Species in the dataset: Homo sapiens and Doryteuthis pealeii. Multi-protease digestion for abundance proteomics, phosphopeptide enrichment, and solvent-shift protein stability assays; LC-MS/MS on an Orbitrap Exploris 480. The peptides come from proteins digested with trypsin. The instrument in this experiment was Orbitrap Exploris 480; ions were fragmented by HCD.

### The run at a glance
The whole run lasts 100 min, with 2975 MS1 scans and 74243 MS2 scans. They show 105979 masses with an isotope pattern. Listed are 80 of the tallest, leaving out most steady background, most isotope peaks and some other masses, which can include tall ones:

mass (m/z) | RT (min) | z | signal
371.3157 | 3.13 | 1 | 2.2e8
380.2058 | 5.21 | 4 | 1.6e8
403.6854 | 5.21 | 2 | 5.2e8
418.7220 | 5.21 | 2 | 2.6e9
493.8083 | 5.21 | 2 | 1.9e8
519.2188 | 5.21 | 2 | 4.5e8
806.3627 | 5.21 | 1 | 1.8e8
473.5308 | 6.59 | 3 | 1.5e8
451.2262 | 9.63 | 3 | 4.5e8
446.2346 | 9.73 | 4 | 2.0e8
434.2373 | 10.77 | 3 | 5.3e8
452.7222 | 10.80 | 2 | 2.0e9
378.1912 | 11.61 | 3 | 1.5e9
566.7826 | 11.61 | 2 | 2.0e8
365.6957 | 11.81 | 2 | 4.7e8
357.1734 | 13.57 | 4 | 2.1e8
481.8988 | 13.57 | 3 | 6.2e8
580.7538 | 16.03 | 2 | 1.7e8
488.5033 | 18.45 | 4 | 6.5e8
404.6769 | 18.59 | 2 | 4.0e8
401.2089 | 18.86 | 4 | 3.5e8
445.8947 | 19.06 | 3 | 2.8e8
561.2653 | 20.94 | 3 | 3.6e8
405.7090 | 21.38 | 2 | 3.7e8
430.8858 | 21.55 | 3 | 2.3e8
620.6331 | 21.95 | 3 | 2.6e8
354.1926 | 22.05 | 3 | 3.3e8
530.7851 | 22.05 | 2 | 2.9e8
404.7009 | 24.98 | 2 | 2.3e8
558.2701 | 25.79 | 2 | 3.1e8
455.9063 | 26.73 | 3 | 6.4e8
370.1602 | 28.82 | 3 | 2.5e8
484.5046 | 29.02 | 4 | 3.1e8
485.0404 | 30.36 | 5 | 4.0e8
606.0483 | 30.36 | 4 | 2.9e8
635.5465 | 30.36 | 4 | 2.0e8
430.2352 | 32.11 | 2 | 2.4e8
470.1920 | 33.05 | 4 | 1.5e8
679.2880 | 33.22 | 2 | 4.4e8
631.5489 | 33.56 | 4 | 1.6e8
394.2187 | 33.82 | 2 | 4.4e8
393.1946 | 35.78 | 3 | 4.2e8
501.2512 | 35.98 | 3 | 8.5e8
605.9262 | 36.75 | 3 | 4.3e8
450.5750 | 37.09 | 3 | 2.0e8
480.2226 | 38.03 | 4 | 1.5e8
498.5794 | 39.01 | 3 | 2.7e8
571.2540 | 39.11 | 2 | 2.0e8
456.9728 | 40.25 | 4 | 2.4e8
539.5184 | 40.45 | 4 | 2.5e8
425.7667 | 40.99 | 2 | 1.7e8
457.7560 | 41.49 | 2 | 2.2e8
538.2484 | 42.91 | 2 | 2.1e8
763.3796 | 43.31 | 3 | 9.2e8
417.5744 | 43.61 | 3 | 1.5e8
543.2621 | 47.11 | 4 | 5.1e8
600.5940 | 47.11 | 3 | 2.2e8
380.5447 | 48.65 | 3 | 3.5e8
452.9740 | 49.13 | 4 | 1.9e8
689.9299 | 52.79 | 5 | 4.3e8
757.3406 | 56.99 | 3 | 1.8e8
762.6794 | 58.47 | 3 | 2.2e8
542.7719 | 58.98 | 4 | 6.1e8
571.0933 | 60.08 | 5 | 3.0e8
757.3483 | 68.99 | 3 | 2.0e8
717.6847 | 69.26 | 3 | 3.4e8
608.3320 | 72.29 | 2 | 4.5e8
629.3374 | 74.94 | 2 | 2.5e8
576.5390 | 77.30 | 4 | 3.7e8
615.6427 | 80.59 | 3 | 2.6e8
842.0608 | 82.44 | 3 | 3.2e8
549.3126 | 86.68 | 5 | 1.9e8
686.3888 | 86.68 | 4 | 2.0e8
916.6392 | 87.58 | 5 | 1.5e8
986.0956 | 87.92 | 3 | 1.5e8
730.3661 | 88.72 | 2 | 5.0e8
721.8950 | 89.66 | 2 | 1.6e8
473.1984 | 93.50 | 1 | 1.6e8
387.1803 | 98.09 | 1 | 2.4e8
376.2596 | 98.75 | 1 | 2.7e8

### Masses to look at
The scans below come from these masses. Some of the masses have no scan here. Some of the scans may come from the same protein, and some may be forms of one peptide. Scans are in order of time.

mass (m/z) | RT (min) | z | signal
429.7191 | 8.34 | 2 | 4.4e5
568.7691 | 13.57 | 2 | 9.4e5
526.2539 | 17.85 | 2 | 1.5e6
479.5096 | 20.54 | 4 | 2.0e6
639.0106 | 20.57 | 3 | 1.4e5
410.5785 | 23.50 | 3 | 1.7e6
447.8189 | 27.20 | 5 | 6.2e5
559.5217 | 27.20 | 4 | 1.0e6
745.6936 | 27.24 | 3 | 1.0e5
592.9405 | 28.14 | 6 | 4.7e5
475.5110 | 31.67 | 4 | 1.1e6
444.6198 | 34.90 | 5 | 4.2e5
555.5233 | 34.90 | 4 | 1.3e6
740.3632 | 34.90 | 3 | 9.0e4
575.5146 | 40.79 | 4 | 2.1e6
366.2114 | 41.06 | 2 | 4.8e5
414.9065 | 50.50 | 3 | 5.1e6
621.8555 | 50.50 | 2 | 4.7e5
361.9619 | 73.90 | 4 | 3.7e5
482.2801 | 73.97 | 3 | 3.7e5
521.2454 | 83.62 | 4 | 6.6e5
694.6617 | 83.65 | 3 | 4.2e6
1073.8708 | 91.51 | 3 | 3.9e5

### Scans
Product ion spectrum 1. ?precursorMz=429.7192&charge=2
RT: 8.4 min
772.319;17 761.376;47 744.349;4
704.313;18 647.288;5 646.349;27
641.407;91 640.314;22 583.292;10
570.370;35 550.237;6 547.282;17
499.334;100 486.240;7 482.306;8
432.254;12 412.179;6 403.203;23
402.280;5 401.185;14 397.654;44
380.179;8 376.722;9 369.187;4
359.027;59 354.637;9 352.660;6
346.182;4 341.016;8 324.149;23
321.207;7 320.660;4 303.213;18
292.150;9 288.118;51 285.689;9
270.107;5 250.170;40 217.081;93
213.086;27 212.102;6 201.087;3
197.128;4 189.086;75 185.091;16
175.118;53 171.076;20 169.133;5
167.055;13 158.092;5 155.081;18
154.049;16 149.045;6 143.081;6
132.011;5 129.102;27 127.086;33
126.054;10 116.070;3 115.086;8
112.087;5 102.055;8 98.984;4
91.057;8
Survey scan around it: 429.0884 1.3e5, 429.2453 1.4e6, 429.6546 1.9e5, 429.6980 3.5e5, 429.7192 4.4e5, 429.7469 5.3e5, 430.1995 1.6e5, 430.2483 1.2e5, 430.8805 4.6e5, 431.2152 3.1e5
ID: PDVDEKR (prob. 99%)
Protein: Cytoplasmic dynein 1 heavy chain 1 (DYNC1H1, Q14204, Homo sapiens)
Fragment assignments: y1 = 175.12, y6 = 761.38, y5 = 646.35, b2 = 213.09, y2 = 303.21, y4 = 547.28, a2 = 185.09, y3 = 432.25, immonium E = 102.06, immonium R-NH3 = 112.09, y1-NH3 = 158.09, y6-NH3 = 744.35

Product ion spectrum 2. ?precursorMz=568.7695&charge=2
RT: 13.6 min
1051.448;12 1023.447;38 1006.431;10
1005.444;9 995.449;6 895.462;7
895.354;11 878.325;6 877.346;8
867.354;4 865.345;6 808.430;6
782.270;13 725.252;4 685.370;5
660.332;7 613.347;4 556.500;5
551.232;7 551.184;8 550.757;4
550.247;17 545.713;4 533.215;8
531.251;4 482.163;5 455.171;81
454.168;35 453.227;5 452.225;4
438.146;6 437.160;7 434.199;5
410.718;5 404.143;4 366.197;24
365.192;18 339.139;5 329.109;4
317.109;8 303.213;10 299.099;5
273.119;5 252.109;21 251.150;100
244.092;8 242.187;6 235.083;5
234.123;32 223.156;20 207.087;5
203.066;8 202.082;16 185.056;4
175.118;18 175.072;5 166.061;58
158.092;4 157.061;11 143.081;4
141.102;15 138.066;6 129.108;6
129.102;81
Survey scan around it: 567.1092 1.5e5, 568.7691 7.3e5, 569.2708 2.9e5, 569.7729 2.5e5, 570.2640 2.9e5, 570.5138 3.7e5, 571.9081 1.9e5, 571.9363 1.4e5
ID: unidentified

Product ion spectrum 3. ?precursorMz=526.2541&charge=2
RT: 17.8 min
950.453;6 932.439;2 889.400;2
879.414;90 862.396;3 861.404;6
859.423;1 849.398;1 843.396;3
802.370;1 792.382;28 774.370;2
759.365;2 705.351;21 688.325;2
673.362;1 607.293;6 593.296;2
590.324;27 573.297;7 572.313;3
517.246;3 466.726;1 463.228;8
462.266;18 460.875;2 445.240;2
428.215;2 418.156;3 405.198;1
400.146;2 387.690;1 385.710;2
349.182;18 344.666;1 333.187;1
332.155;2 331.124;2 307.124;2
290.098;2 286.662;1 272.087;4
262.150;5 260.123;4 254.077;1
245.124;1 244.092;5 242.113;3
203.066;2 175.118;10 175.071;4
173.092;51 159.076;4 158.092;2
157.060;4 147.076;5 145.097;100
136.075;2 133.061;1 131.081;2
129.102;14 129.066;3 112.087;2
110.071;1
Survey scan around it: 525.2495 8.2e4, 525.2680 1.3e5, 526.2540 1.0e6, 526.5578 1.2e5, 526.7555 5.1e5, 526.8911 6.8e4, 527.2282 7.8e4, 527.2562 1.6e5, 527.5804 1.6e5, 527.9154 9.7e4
ID: TASSDQLSSR (prob. 99%)
Protein: Isoform 4 of Kinesin light chain (P46825-4, Doryteuthis pealeii)
Fragment assignments: a2 = 145.10, y8 = 879.41, b2 = 173.09, y7 = 792.38, y5 = 590.32, y6 = 705.35, y4 = 462.27, y3 = 349.18, y1 = 175.12, y5-NH3 = 573.30, y9 = 950.45, y8-H2O = 861.40, internal DQ = 244.09, internal SS-CO = 147.08, y2 = 262.15, internal SS-H2O = 157.06, internal SS = 175.07, internal SSD-H2O = 272.09, b3 = 260.12, internal AS = 159.08, internal SSDQ = 418.16, b3-H2O = 242.11, y8-NH3 = 862.40, precursor-H2O^2+ = 517.25, y5-H2O = 572.31, internal SSD = 290.10, y7-H2O = 774.37, immonium R-NH3 = 112.09, internal SD = 203.07, y6-NH3 = 688.33, internal AS-CO = 131.08, y1-NH3 = 158.09, internal SDQ = 331.12, y3-NH3 = 332.16, y9-H2O = 932.44, y4-NH3 = 445.24, y9-H2O^2+ = 466.73, y7-H2O^2+ = 387.69, y6-NH3^2+ = 344.67, y5-H2O^2+ = 286.66, y2-NH3 = 245.12

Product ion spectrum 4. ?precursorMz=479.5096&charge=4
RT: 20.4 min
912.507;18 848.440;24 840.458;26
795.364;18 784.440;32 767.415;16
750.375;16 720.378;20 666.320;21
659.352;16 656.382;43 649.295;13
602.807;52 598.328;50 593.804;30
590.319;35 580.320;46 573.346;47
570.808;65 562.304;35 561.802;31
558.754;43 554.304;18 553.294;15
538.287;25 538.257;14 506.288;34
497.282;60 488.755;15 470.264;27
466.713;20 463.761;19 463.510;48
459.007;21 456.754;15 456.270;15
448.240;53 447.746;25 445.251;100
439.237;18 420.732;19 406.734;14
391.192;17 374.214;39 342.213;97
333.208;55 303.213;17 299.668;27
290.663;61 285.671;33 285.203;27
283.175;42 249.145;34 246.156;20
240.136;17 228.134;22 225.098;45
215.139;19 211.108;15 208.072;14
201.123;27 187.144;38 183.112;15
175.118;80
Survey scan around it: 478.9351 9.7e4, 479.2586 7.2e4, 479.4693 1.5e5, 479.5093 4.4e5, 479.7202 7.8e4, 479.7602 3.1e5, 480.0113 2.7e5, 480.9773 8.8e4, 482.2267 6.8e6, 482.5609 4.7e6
ID: RKPDTIEVQQM[+15.9949]KAQAR (prob. 99%)
Protein: Moesin (MSN, P26038, Homo sapiens) (or a close relative)
Fragment assignments: y4 = 445.25, y1 = 175.12, y10-CH4SO^2+ = 570.81, b5-H2O^2+ = 290.66, b4 = 497.28, y10^2+ = 602.81, b5 = 598.33, precursor-CH4SO^4+ = 463.51, y5 = 573.35, b5-H2O = 580.32, y6-CH4SO = 656.38, y3 = 374.21, internal TI-CO = 187.14, b4^2+ = 249.15, y9-CH4SO^2+ = 506.29, y7-CH4SO = 784.44, y10-H2O^2+ = 593.80, b2 = 285.20, b8^2+ = 470.26, b5^2+ = 299.67, b7 = 840.46, y9^2+ = 538.29, y7 = 848.44, internal VQ = 228.13, y2 = 246.16, y6 = 720.38, precursor-CH4SO^4+ isotope = 463.76, internal TI = 215.14, b7^2+ = 420.73, b4-H2O^2+ = 240.14, y11^2+ = 659.35, y8-CH4SO^2+ = 456.75, y8^2+ = 488.76

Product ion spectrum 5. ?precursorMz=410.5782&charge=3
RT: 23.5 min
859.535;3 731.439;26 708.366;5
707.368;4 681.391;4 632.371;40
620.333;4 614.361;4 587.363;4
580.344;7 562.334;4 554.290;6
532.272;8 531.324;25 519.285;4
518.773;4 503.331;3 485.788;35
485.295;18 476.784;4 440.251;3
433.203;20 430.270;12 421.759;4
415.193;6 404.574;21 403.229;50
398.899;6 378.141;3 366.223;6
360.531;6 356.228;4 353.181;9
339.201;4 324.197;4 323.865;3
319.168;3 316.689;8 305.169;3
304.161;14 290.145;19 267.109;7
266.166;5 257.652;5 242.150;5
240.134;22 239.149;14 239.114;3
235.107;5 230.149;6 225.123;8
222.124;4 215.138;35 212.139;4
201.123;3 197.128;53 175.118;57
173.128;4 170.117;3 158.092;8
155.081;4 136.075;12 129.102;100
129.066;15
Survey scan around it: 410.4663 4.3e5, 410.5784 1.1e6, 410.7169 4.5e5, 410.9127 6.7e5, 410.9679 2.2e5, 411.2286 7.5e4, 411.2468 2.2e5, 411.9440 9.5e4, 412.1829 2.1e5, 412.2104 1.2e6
ID: EIQKVTKLDR (prob. 99%)
Protein: Cytoplasmic dynein 1 heavy chain 1 (DYNC1H1, Q14204, Homo sapiens)
Fragment assignments: y1 = 175.12, y3 = 403.23, y5 = 632.37, y8-NH3^2+ = 485.79, a2 = 215.14, y6 = 731.44, y4 = 531.32, precursor-H2O^3+ = 404.57, y2 = 290.15, y8-H2O^2+ = 485.30, y7^2+ = 430.27, b3-H2O = 353.18, b2-H2O = 225.12, y1-NH3 = 158.09, y5^2+ = 316.69, b5-H2O = 580.34, internal TK = 230.15, y6^2+ = 366.22, y4^2+ = 266.17, internal IQ = 242.15, y4-NH3^2+ = 257.65, y5-H2O = 614.36, internal VT-CO = 173.13, internal QKV = 356.23, y7-NH3^2+ = 421.76, internal TK-H2O = 212.14, b6-H2O = 681.39, y7 = 859.54, internal VT = 201.12

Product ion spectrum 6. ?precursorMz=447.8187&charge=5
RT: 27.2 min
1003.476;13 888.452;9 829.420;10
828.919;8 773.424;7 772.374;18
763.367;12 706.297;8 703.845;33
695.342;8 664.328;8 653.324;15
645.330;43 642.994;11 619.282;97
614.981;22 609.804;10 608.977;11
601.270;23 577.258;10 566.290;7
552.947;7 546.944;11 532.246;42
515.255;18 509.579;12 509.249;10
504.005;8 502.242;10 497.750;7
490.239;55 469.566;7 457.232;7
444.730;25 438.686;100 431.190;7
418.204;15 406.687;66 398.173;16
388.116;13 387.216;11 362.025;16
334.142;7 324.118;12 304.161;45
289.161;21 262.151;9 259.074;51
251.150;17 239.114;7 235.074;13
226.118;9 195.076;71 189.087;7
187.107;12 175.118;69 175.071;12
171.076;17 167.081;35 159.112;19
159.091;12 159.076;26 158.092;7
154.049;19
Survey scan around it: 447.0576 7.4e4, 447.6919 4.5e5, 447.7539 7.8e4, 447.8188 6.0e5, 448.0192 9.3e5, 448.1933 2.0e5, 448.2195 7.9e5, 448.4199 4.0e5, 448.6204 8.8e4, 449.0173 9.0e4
ID: ASSM[+15.9949]SVLHTSSKDDKLNENR (prob. 99%)
Protein: Isoform 4 of Kinesin light chain (P46825-4, Doryteuthis pealeii)
Fragment assignments: y1 = 175.12, y5 = 645.33, y4 = 532.25, y12^2+ = 703.85, b2 = 159.08, y7^2+ = 444.73, y16^3+ = 614.98, y2 = 289.16, y13^3+ = 515.26, y13^2+ = 772.37, y11^2+ = 653.32, y3 = 418.20, y8 = 1003.48, y13-H2O^2+ = 763.37, y6^2+ = 387.22, y8^2+ = 502.24, y10^2+ = 609.80, y14^2+ isotope = 829.42, y7 = 888.45, y14^2+ = 828.92, y1-NH3 = 158.09, y6 = 773.42, y14^3+ = 552.95, y12^3+ = 469.57, y9^2+ = 566.29, internal M[+15.9949]SV = 334.14

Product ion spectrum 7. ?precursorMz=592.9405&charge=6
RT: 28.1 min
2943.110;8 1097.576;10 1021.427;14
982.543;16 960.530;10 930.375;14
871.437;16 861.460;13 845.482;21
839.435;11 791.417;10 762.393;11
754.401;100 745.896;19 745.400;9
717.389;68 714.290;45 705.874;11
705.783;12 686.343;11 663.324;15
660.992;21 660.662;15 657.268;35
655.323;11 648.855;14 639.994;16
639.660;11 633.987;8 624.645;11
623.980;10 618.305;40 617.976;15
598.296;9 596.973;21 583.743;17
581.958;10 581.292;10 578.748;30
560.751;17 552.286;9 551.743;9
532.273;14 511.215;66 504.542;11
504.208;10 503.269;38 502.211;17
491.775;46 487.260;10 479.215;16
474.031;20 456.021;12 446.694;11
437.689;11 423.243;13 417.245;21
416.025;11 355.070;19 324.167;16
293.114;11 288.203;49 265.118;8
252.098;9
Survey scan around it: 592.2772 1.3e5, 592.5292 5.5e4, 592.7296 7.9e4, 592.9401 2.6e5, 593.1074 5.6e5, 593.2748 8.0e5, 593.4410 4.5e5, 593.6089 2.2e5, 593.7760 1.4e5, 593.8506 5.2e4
ID: M[+15.9949]YPLKPSWWFC[+57.0215]AFPY[+79.9663]SFLIFVY[+79.9663]DEIR with an M+1 precursor (prob. 10%) or M[+15.9949]YPLKPS[+79.9663]WWFC[+57.0215]AFPYSFLIFVY[+79.9663]DEIR with an M+1 precursor (prob. 10%) or M[+15.9949]Y[+79.9663]PLKPSWWFC[+57.0215]AFPYSFLIFVY[+79.9663]DEIR with an M+1 precursor (prob. 10%) or anything else (prob. 70%)
Protein: Sodium/potassium-transporting ATPase subunit alpha-3 (ATP1A3, P13637, Homo sapiens), if the peptide is right
Fragment assignments, assuming the first: y7^2+ = 511.22, y2 = 288.20, y3 = 417.25, y7-H2O^2+ = 502.21, y4 = 532.27, y7 = 1021.43, y6^2+ = 437.69

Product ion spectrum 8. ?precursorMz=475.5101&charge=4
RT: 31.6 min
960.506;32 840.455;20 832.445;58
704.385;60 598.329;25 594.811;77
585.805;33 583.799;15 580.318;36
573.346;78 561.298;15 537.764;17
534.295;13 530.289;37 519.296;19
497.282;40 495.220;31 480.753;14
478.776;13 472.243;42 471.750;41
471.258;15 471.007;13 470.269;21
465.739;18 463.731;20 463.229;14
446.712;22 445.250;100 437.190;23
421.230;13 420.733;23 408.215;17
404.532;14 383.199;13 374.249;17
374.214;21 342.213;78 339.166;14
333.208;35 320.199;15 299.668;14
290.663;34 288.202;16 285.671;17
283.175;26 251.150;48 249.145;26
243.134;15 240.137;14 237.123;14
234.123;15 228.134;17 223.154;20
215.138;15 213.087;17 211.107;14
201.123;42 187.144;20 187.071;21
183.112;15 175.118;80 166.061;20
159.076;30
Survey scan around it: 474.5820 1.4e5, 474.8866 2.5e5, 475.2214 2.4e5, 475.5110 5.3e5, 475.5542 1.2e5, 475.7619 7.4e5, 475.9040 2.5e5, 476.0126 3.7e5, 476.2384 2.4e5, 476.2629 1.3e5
Compared with scan 4, this peptide measures about 16.00 Da lighter. Shared peaks include that scan's b5^2+, b7, b7^2+, b8^2+, y1, y3, y4 and y5. Moved by the same mass, divided by the ion's charge: that scan's y6 to 704.39, y7 to 832.45, y8^2+ to 480.75, y9^2+ to 530.29, y10^2+ to 594.81.
ID: RKPDTIEVQQMKAQAR (prob. 99%)
Protein: Moesin (MSN, P26038, Homo sapiens) (or a close relative)
Fragment assignments: y4 = 445.25, y1 = 175.12, y5 = 573.35, y10^2+ = 594.81, y6 = 704.39, y7 = 832.45, y8-NH3^2+ = 472.24, b4 = 497.28, y9^2+ = 530.29, b5-H2O = 580.32, b5-H2O^2+ = 290.66, y10-H2O^2+ = 585.81, y8 = 960.51, b4^2+ = 249.15, b5 = 598.33, b7^2+ = 420.73, y3 = 374.21, b8^2+ = 470.27, b7 = 840.46, internal TI-CO = 187.14, internal PD = 213.09, internal VQ = 228.13, y7-NH3^2+ = 408.22, internal IE = 243.13, precursor-NH3^4+ = 471.26, internal TI = 215.14, b5^2+ = 299.67, b4-H2O^2+ = 240.14, y8^2+ = 480.75, precursor-H2O^4+ = 471.01, b9^2+ = 534.30

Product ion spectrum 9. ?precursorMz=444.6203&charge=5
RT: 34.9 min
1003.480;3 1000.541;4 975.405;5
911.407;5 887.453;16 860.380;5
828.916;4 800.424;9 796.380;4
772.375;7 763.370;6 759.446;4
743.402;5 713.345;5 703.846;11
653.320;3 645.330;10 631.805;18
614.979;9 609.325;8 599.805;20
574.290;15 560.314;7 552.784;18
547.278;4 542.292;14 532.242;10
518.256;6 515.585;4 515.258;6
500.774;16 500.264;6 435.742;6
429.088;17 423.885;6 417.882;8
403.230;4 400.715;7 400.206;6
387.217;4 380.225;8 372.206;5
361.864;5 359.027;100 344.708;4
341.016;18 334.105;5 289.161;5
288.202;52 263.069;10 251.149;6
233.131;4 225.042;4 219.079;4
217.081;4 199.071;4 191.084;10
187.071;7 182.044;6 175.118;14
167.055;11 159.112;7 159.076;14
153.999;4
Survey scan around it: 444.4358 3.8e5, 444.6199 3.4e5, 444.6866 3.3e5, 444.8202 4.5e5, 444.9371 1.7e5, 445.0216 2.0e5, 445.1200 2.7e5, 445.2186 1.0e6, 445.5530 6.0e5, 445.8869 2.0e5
Compared with scan 6, the neutral mass is about 15.99 Da lighter. Shared peaks include that scan's y5, y6^2+, y8, y11^2+, y12^2+, y13^2+, y14^2+ and y16^3+.
ID: ASSMSVLHTSSKDDKLNENR (prob. 99%)
Protein: Isoform 4 of Kinesin light chain (P46825-4, Doryteuthis pealeii)
Fragment assignments: y1 = 175.12, b2 = 159.08, y12^2+ = 703.85, y4 = 532.24, y5 = 645.33, y16^3+ = 614.98, y13^2+ = 772.38, y13-H2O^2+ = 763.37, y2 = 289.16, y14^2+ = 828.92, y6^2+ = 387.22, y8 = 1003.48, y11^2+ = 653.32

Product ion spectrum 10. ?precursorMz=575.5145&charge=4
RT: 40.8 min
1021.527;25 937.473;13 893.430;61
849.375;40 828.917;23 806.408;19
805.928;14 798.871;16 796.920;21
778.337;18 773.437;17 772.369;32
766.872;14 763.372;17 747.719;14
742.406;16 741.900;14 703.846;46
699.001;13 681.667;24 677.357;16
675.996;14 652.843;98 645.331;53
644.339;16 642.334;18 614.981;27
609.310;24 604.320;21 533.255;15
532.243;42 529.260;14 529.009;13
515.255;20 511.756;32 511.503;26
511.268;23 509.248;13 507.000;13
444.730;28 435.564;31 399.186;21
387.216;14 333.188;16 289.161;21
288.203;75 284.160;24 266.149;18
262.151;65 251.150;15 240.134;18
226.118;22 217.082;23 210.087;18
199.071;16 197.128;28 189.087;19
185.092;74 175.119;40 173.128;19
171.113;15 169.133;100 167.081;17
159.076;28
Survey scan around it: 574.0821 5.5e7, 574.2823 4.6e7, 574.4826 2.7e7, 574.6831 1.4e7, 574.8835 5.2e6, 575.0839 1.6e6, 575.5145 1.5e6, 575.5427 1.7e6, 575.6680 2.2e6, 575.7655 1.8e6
ID: ASS[+79.9663]MSVLHTSSKDDKLNENR (prob. 45%) or ASSMS[+79.9663]VLHTSSKDDKLNENR (prob. 40%) or AS[+79.9663]SMSVLHTSSKDDKLNENR (prob. 10%)
Protein: Isoform 4 of Kinesin light chain (P46825-4, Doryteuthis pealeii)
Fragment assignments, assuming the first: y5 = 645.33, y12^2+ = 703.85, y4 = 532.24, y1 = 175.12, y13^2+ = 772.37, y7^2+ = 444.73, b2 = 159.08, y16^3+ = 614.98, y14^2+ = 828.92, y2 = 289.16, y13^3+ = 515.26, y13-H2O^2+ = 763.37, y6^2+ = 387.22

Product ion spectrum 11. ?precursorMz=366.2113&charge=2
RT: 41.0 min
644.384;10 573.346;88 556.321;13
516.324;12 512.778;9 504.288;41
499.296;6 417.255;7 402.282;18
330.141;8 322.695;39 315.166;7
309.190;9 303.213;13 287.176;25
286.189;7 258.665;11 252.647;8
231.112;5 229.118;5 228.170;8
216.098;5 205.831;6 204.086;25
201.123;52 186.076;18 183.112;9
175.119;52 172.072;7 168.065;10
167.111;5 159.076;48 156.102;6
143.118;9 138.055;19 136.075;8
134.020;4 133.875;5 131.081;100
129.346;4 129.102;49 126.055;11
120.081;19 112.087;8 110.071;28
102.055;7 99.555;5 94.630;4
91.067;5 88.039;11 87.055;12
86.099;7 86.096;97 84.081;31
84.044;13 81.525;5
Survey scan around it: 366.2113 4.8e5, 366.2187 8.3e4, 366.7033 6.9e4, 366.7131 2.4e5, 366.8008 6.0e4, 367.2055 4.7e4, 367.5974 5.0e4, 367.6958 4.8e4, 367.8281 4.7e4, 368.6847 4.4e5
ID: SAGNVKR (prob. 99%)
Protein: Cytoplasmic dynein 1 heavy chain 1 (DYNC1H1, Q14204, Homo sapiens)
Fragment assignments: a2 = 131.08, y5 = 573.35, y1 = 175.12, b2 = 159.08, y6^2+ = 322.70, immonium K-NH3 = 84.08, y5^2+ = 287.18, y3 = 402.28, y2 = 303.21, y5-NH3 = 556.32, immonium N = 87.06, y4 = 516.32, y4^2+ = 258.67, y6 = 644.38, b4 = 330.14, internal VK = 228.17, immonium R-NH3 = 112.09, internal GN = 172.07, y2-NH3 = 286.19, y4-NH3 = 499.30, b3 = 216.10

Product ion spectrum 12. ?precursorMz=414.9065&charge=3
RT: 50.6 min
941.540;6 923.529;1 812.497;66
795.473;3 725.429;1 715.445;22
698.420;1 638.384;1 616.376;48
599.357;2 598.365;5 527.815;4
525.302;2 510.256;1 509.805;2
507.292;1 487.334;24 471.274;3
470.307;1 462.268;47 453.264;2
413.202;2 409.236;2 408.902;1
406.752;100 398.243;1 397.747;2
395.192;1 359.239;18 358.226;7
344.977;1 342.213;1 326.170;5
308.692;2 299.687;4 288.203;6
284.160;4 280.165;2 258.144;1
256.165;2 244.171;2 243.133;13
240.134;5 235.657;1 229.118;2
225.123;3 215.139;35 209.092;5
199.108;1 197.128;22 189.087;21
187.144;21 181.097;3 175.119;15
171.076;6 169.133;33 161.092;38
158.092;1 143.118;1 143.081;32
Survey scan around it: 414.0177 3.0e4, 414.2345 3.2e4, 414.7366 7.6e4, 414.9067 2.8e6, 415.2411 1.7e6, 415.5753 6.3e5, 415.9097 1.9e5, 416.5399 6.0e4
ID: STLEPVEKALR (prob. 99%)
Protein: Heat shock 70 kDa protein 1A (HSPA1A, P0DMV8, Homo sapiens) (or a close relative)
Fragment assignments: y7^2+ = 406.75, y7 = 812.50, y5 = 616.38, y8-H2O^2+ = 462.27, a2 = 161.09, internal TL = 215.14, internal PV-CO = 169.13, y4 = 487.33, y6 = 715.45, internal PV = 197.13, b2 = 189.09, internal TL-CO = 187.14, y3 = 359.24, y1 = 175.12, internal LE = 243.13, y6^2+ = 358.23, b2-H2O = 171.08, y2 = 288.20, y8 = 941.54, internal EPV = 326.17, internal EK-H2O = 240.13, y5-H2O = 598.37, y9^2+ = 527.82, y5-H2O^2+ = 299.69, b3-H2O = 284.16, internal LE-H2O = 225.12, y8^2+ = 471.27, y7-NH3 = 795.47, b4-H2O = 413.20, y7-H2O^2+ = 397.75, internal VE = 229.12, y4^2+ = 244.17, internal PVEKA = 525.30, y5^2+ = 308.69, precursor-H2O^3+ isotope = 409.24, precursor-H2O^3+ = 408.90, y7-NH3^2+ = 398.24, y8-H2O = 923.53, y4-NH3^2+ = 235.66, y4-NH3 = 470.31, internal EK = 258.14, internal PVEKAL = 638.38, y1-NH3 = 158.09, y6-NH3 = 698.42, y3-NH3 = 342.21, b5-H2O = 510.26

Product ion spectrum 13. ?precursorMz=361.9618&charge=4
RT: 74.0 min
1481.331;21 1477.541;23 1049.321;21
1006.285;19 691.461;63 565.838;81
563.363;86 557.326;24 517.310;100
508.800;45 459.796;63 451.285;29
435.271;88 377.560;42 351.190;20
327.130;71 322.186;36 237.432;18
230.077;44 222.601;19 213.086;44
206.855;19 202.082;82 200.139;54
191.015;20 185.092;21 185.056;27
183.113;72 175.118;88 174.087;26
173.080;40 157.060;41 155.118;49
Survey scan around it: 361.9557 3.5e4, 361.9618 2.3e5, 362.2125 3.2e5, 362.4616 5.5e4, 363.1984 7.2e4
ID: SNLPDNLKKLFR (prob. 99%)
Protein: Cytoplasmic dynein 1 heavy chain 1 (DYNC1H1, Q14204, Homo sapiens)
Fragment assignments: y8^2+ = 517.31, y1 = 175.12, y3 = 435.27, y4 = 563.36, b2 = 202.08, y9^2+ = 565.84, internal PDN = 327.13, y5 = 691.46, y7^2+ = 459.80, y8-NH3^2+ = 508.80, internal PD = 213.09, internal DN = 230.08, y9^3+ = 377.56, y2 = 322.19, y7-NH3^2+ = 451.29, b2-NH3 = 185.06, a2 = 174.09, y9-NH3^2+ = 557.33, internal PD-CO = 185.09

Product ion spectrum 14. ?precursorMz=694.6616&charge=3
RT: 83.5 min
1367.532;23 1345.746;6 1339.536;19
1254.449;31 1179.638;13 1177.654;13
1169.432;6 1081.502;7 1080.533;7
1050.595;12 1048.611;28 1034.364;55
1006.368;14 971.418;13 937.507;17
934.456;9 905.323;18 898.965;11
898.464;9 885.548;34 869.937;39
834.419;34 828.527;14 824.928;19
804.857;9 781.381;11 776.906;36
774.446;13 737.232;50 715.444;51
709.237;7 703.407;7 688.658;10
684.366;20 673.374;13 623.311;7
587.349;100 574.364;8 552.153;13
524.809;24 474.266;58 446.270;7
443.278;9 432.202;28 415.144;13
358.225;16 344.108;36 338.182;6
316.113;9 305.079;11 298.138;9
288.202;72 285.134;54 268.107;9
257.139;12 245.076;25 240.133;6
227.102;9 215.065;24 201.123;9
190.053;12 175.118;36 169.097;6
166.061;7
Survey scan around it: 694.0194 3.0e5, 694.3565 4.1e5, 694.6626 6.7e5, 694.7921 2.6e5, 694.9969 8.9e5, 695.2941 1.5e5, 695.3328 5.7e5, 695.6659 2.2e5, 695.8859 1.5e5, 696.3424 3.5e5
ID: FGFPEGS[+79.9663]VELYAEKVATR with an M+2 precursor (prob. 90%)
Protein: Small ribosomal subunit protein uS3 (RPS3, P23396, Homo sapiens)
Fragment assignments: y1 = 175.12, y8 = 937.51, y7 = 774.45, y10 = 1179.64, y9 = 1050.60, y5 = 574.36, y4 = 446.27, y6 = 703.41

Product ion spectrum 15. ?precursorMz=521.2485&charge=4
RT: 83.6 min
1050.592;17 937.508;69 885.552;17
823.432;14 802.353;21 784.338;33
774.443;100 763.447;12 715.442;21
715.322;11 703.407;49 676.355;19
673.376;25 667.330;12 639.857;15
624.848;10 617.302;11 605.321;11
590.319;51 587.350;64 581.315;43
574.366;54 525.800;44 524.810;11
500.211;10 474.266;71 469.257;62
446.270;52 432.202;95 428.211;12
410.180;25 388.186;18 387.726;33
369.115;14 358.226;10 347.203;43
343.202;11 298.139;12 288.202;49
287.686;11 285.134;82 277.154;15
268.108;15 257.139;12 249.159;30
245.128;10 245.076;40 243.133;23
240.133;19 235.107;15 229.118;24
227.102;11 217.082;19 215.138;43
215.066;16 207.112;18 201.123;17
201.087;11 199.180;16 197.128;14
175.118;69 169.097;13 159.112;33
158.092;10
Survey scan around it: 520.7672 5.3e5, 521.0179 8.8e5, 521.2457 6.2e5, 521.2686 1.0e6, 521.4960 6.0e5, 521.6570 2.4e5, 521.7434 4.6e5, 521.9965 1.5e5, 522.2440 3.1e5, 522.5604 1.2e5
ID: FGFPEGS[+79.9663]VELYAEKVATR with an M+2 precursor (prob. 90%)
Protein: Small ribosomal subunit protein uS3 (RPS3, P23396, Homo sapiens)
Fragment assignments: y7 = 774.44, y8 = 937.51, y1 = 175.12, y8^2+ = 469.26, y5 = 574.37, y4 = 446.27, y10^2+ = 590.32, y6 = 703.41, y9^2+ = 525.80, y10-H2O^2+ = 581.32, y3 = 347.20, y7^2+ = 387.73, y9 = 1050.59, y11^2+ = 639.86, y5^2+ = 287.69, y6-H2O^2+ = 343.20, y1-NH3 = 158.09

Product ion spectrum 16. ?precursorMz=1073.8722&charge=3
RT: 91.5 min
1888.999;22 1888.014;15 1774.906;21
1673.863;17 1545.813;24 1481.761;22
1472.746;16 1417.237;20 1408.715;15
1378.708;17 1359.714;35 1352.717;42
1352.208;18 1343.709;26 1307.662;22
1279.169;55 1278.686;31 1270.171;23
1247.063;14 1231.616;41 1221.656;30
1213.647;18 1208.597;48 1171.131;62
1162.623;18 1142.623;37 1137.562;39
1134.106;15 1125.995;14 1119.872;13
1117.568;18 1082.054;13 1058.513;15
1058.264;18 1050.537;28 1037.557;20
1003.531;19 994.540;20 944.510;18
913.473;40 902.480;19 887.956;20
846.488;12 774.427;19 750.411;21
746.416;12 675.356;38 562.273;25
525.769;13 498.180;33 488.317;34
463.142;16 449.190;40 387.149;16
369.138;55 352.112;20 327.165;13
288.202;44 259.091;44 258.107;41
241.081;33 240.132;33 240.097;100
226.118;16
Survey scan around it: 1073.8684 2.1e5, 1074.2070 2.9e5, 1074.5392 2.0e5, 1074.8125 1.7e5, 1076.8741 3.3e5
ID: EEEEFNTGPLSVLTQSVKNNTQVLINC[+57.0215]R (prob. 99%)
Protein: Small nuclear ribonucleoprotein Sm D2 (SNRPD2, P62316, Homo sapiens)
Fragment assignments: y21^2+ = 1171.13, b2 = 259.09, y24^2+ isotope = 1352.72, y10 = 1231.62, y3 = 449.19, y5 = 675.36, y20^2+ = 1142.62, y11 = 1359.71, b2-H2O = 241.08, y23^2+ = 1278.69, y22^2+ = 1221.66, y24-NH3^2+ = 1343.71, y4 = 562.27, y13 = 1545.81, y23-NH3^2+ = 1270.17, y15 = 1774.91, y15^2+ = 887.96, y18^2+ = 1037.56, y7 = 902.48, y6 = 774.43, y8 = 1003.53, y24^2+ = 1352.21, y9 = 1117.57, y16^2+ = 944.51, y21-NH3^2+ = 1162.62, y14 = 1673.86, y26-NH3^2+ = 1472.75, y20-NH3^2+ = 1134.11, y16 = 1888.01

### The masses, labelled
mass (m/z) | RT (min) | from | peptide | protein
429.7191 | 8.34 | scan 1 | PDVDEKR | DYNC1H1
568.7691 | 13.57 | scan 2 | unknown | -
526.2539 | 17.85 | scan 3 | TASSDQLSSR | Isoform 4 of Kinesin light chain (P46825-4)
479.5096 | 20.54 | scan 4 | RKPDTIEVQQM[+15.9949]KAQAR | MSN (or a close relative)
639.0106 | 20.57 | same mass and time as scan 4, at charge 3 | RKPDTIEVQQM[+15.9949]KAQAR | MSN (or a close relative)
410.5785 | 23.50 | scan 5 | EIQKVTKLDR | DYNC1H1
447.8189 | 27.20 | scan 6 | ASSM[+15.9949]SVLHTSSKDDKLNENR | Isoform 4 of Kinesin light chain (P46825-4)
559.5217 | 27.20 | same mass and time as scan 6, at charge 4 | ASSM[+15.9949]SVLHTSSKDDKLNENR | Isoform 4 of Kinesin light chain (P46825-4)
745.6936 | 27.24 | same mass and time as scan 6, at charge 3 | ASSM[+15.9949]SVLHTSSKDDKLNENR | Isoform 4 of Kinesin light chain (P46825-4)
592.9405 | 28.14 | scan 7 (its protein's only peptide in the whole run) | M[+15.9949]YPLKPSWWFC[+57.0215]AFPY[+79.9663]SFLIFVY[+79.9663]DEIR with an M+1 precursor (only a guess) | ATP1A3, if the peptide is right (rests on one peptide)
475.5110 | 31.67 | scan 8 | RKPDTIEVQQMKAQAR | MSN (or a close relative)
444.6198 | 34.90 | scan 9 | ASSMSVLHTSSKDDKLNENR | Isoform 4 of Kinesin light chain (P46825-4)
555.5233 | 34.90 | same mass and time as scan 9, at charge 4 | ASSMSVLHTSSKDDKLNENR | Isoform 4 of Kinesin light chain (P46825-4)
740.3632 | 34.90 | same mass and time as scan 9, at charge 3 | ASSMSVLHTSSKDDKLNENR | Isoform 4 of Kinesin light chain (P46825-4)
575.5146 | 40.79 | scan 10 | ASS[+79.9663]MSVLHTSSKDDKLNENR (site uncertain) | Isoform 4 of Kinesin light chain (P46825-4)
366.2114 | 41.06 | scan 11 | SAGNVKR | DYNC1H1
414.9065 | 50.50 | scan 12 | STLEPVEKALR | HSPA1A (or a close relative)
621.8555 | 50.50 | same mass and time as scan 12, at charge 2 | STLEPVEKALR | HSPA1A (or a close relative)
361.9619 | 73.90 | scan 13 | SNLPDNLKKLFR | DYNC1H1
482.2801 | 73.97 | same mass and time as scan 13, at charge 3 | SNLPDNLKKLFR | DYNC1H1
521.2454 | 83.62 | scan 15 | FGFPEGS[+79.9663]VELYAEKVATR with an M+2 precursor | RPS3
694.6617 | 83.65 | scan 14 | FGFPEGS[+79.9663]VELYAEKVATR with an M+2 precursor | RPS3
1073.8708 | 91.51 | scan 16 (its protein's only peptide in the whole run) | EEEEFNTGPLSVLTQSVKNNTQVLINC[+57.0215]R | SNRPD2 (rests on one peptide)

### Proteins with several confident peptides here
- Scans 1, 5, 11 and 13: 4 peptides of Cytoplasmic dynein 1 heavy chain 1 (DYNC1H1, Q14204, Homo sapiens). These scans cover residues 255-264, 2026-2037, 2099-2105 and 3722-3728 of its 4646 residues.
- Scans 3, 6, 9 and 10: 2 peptides of Isoform 4 of Kinesin light chain (P46825-4, Doryteuthis pealeii). These scans cover residues 615-634 and 648-657 of its 659 residues.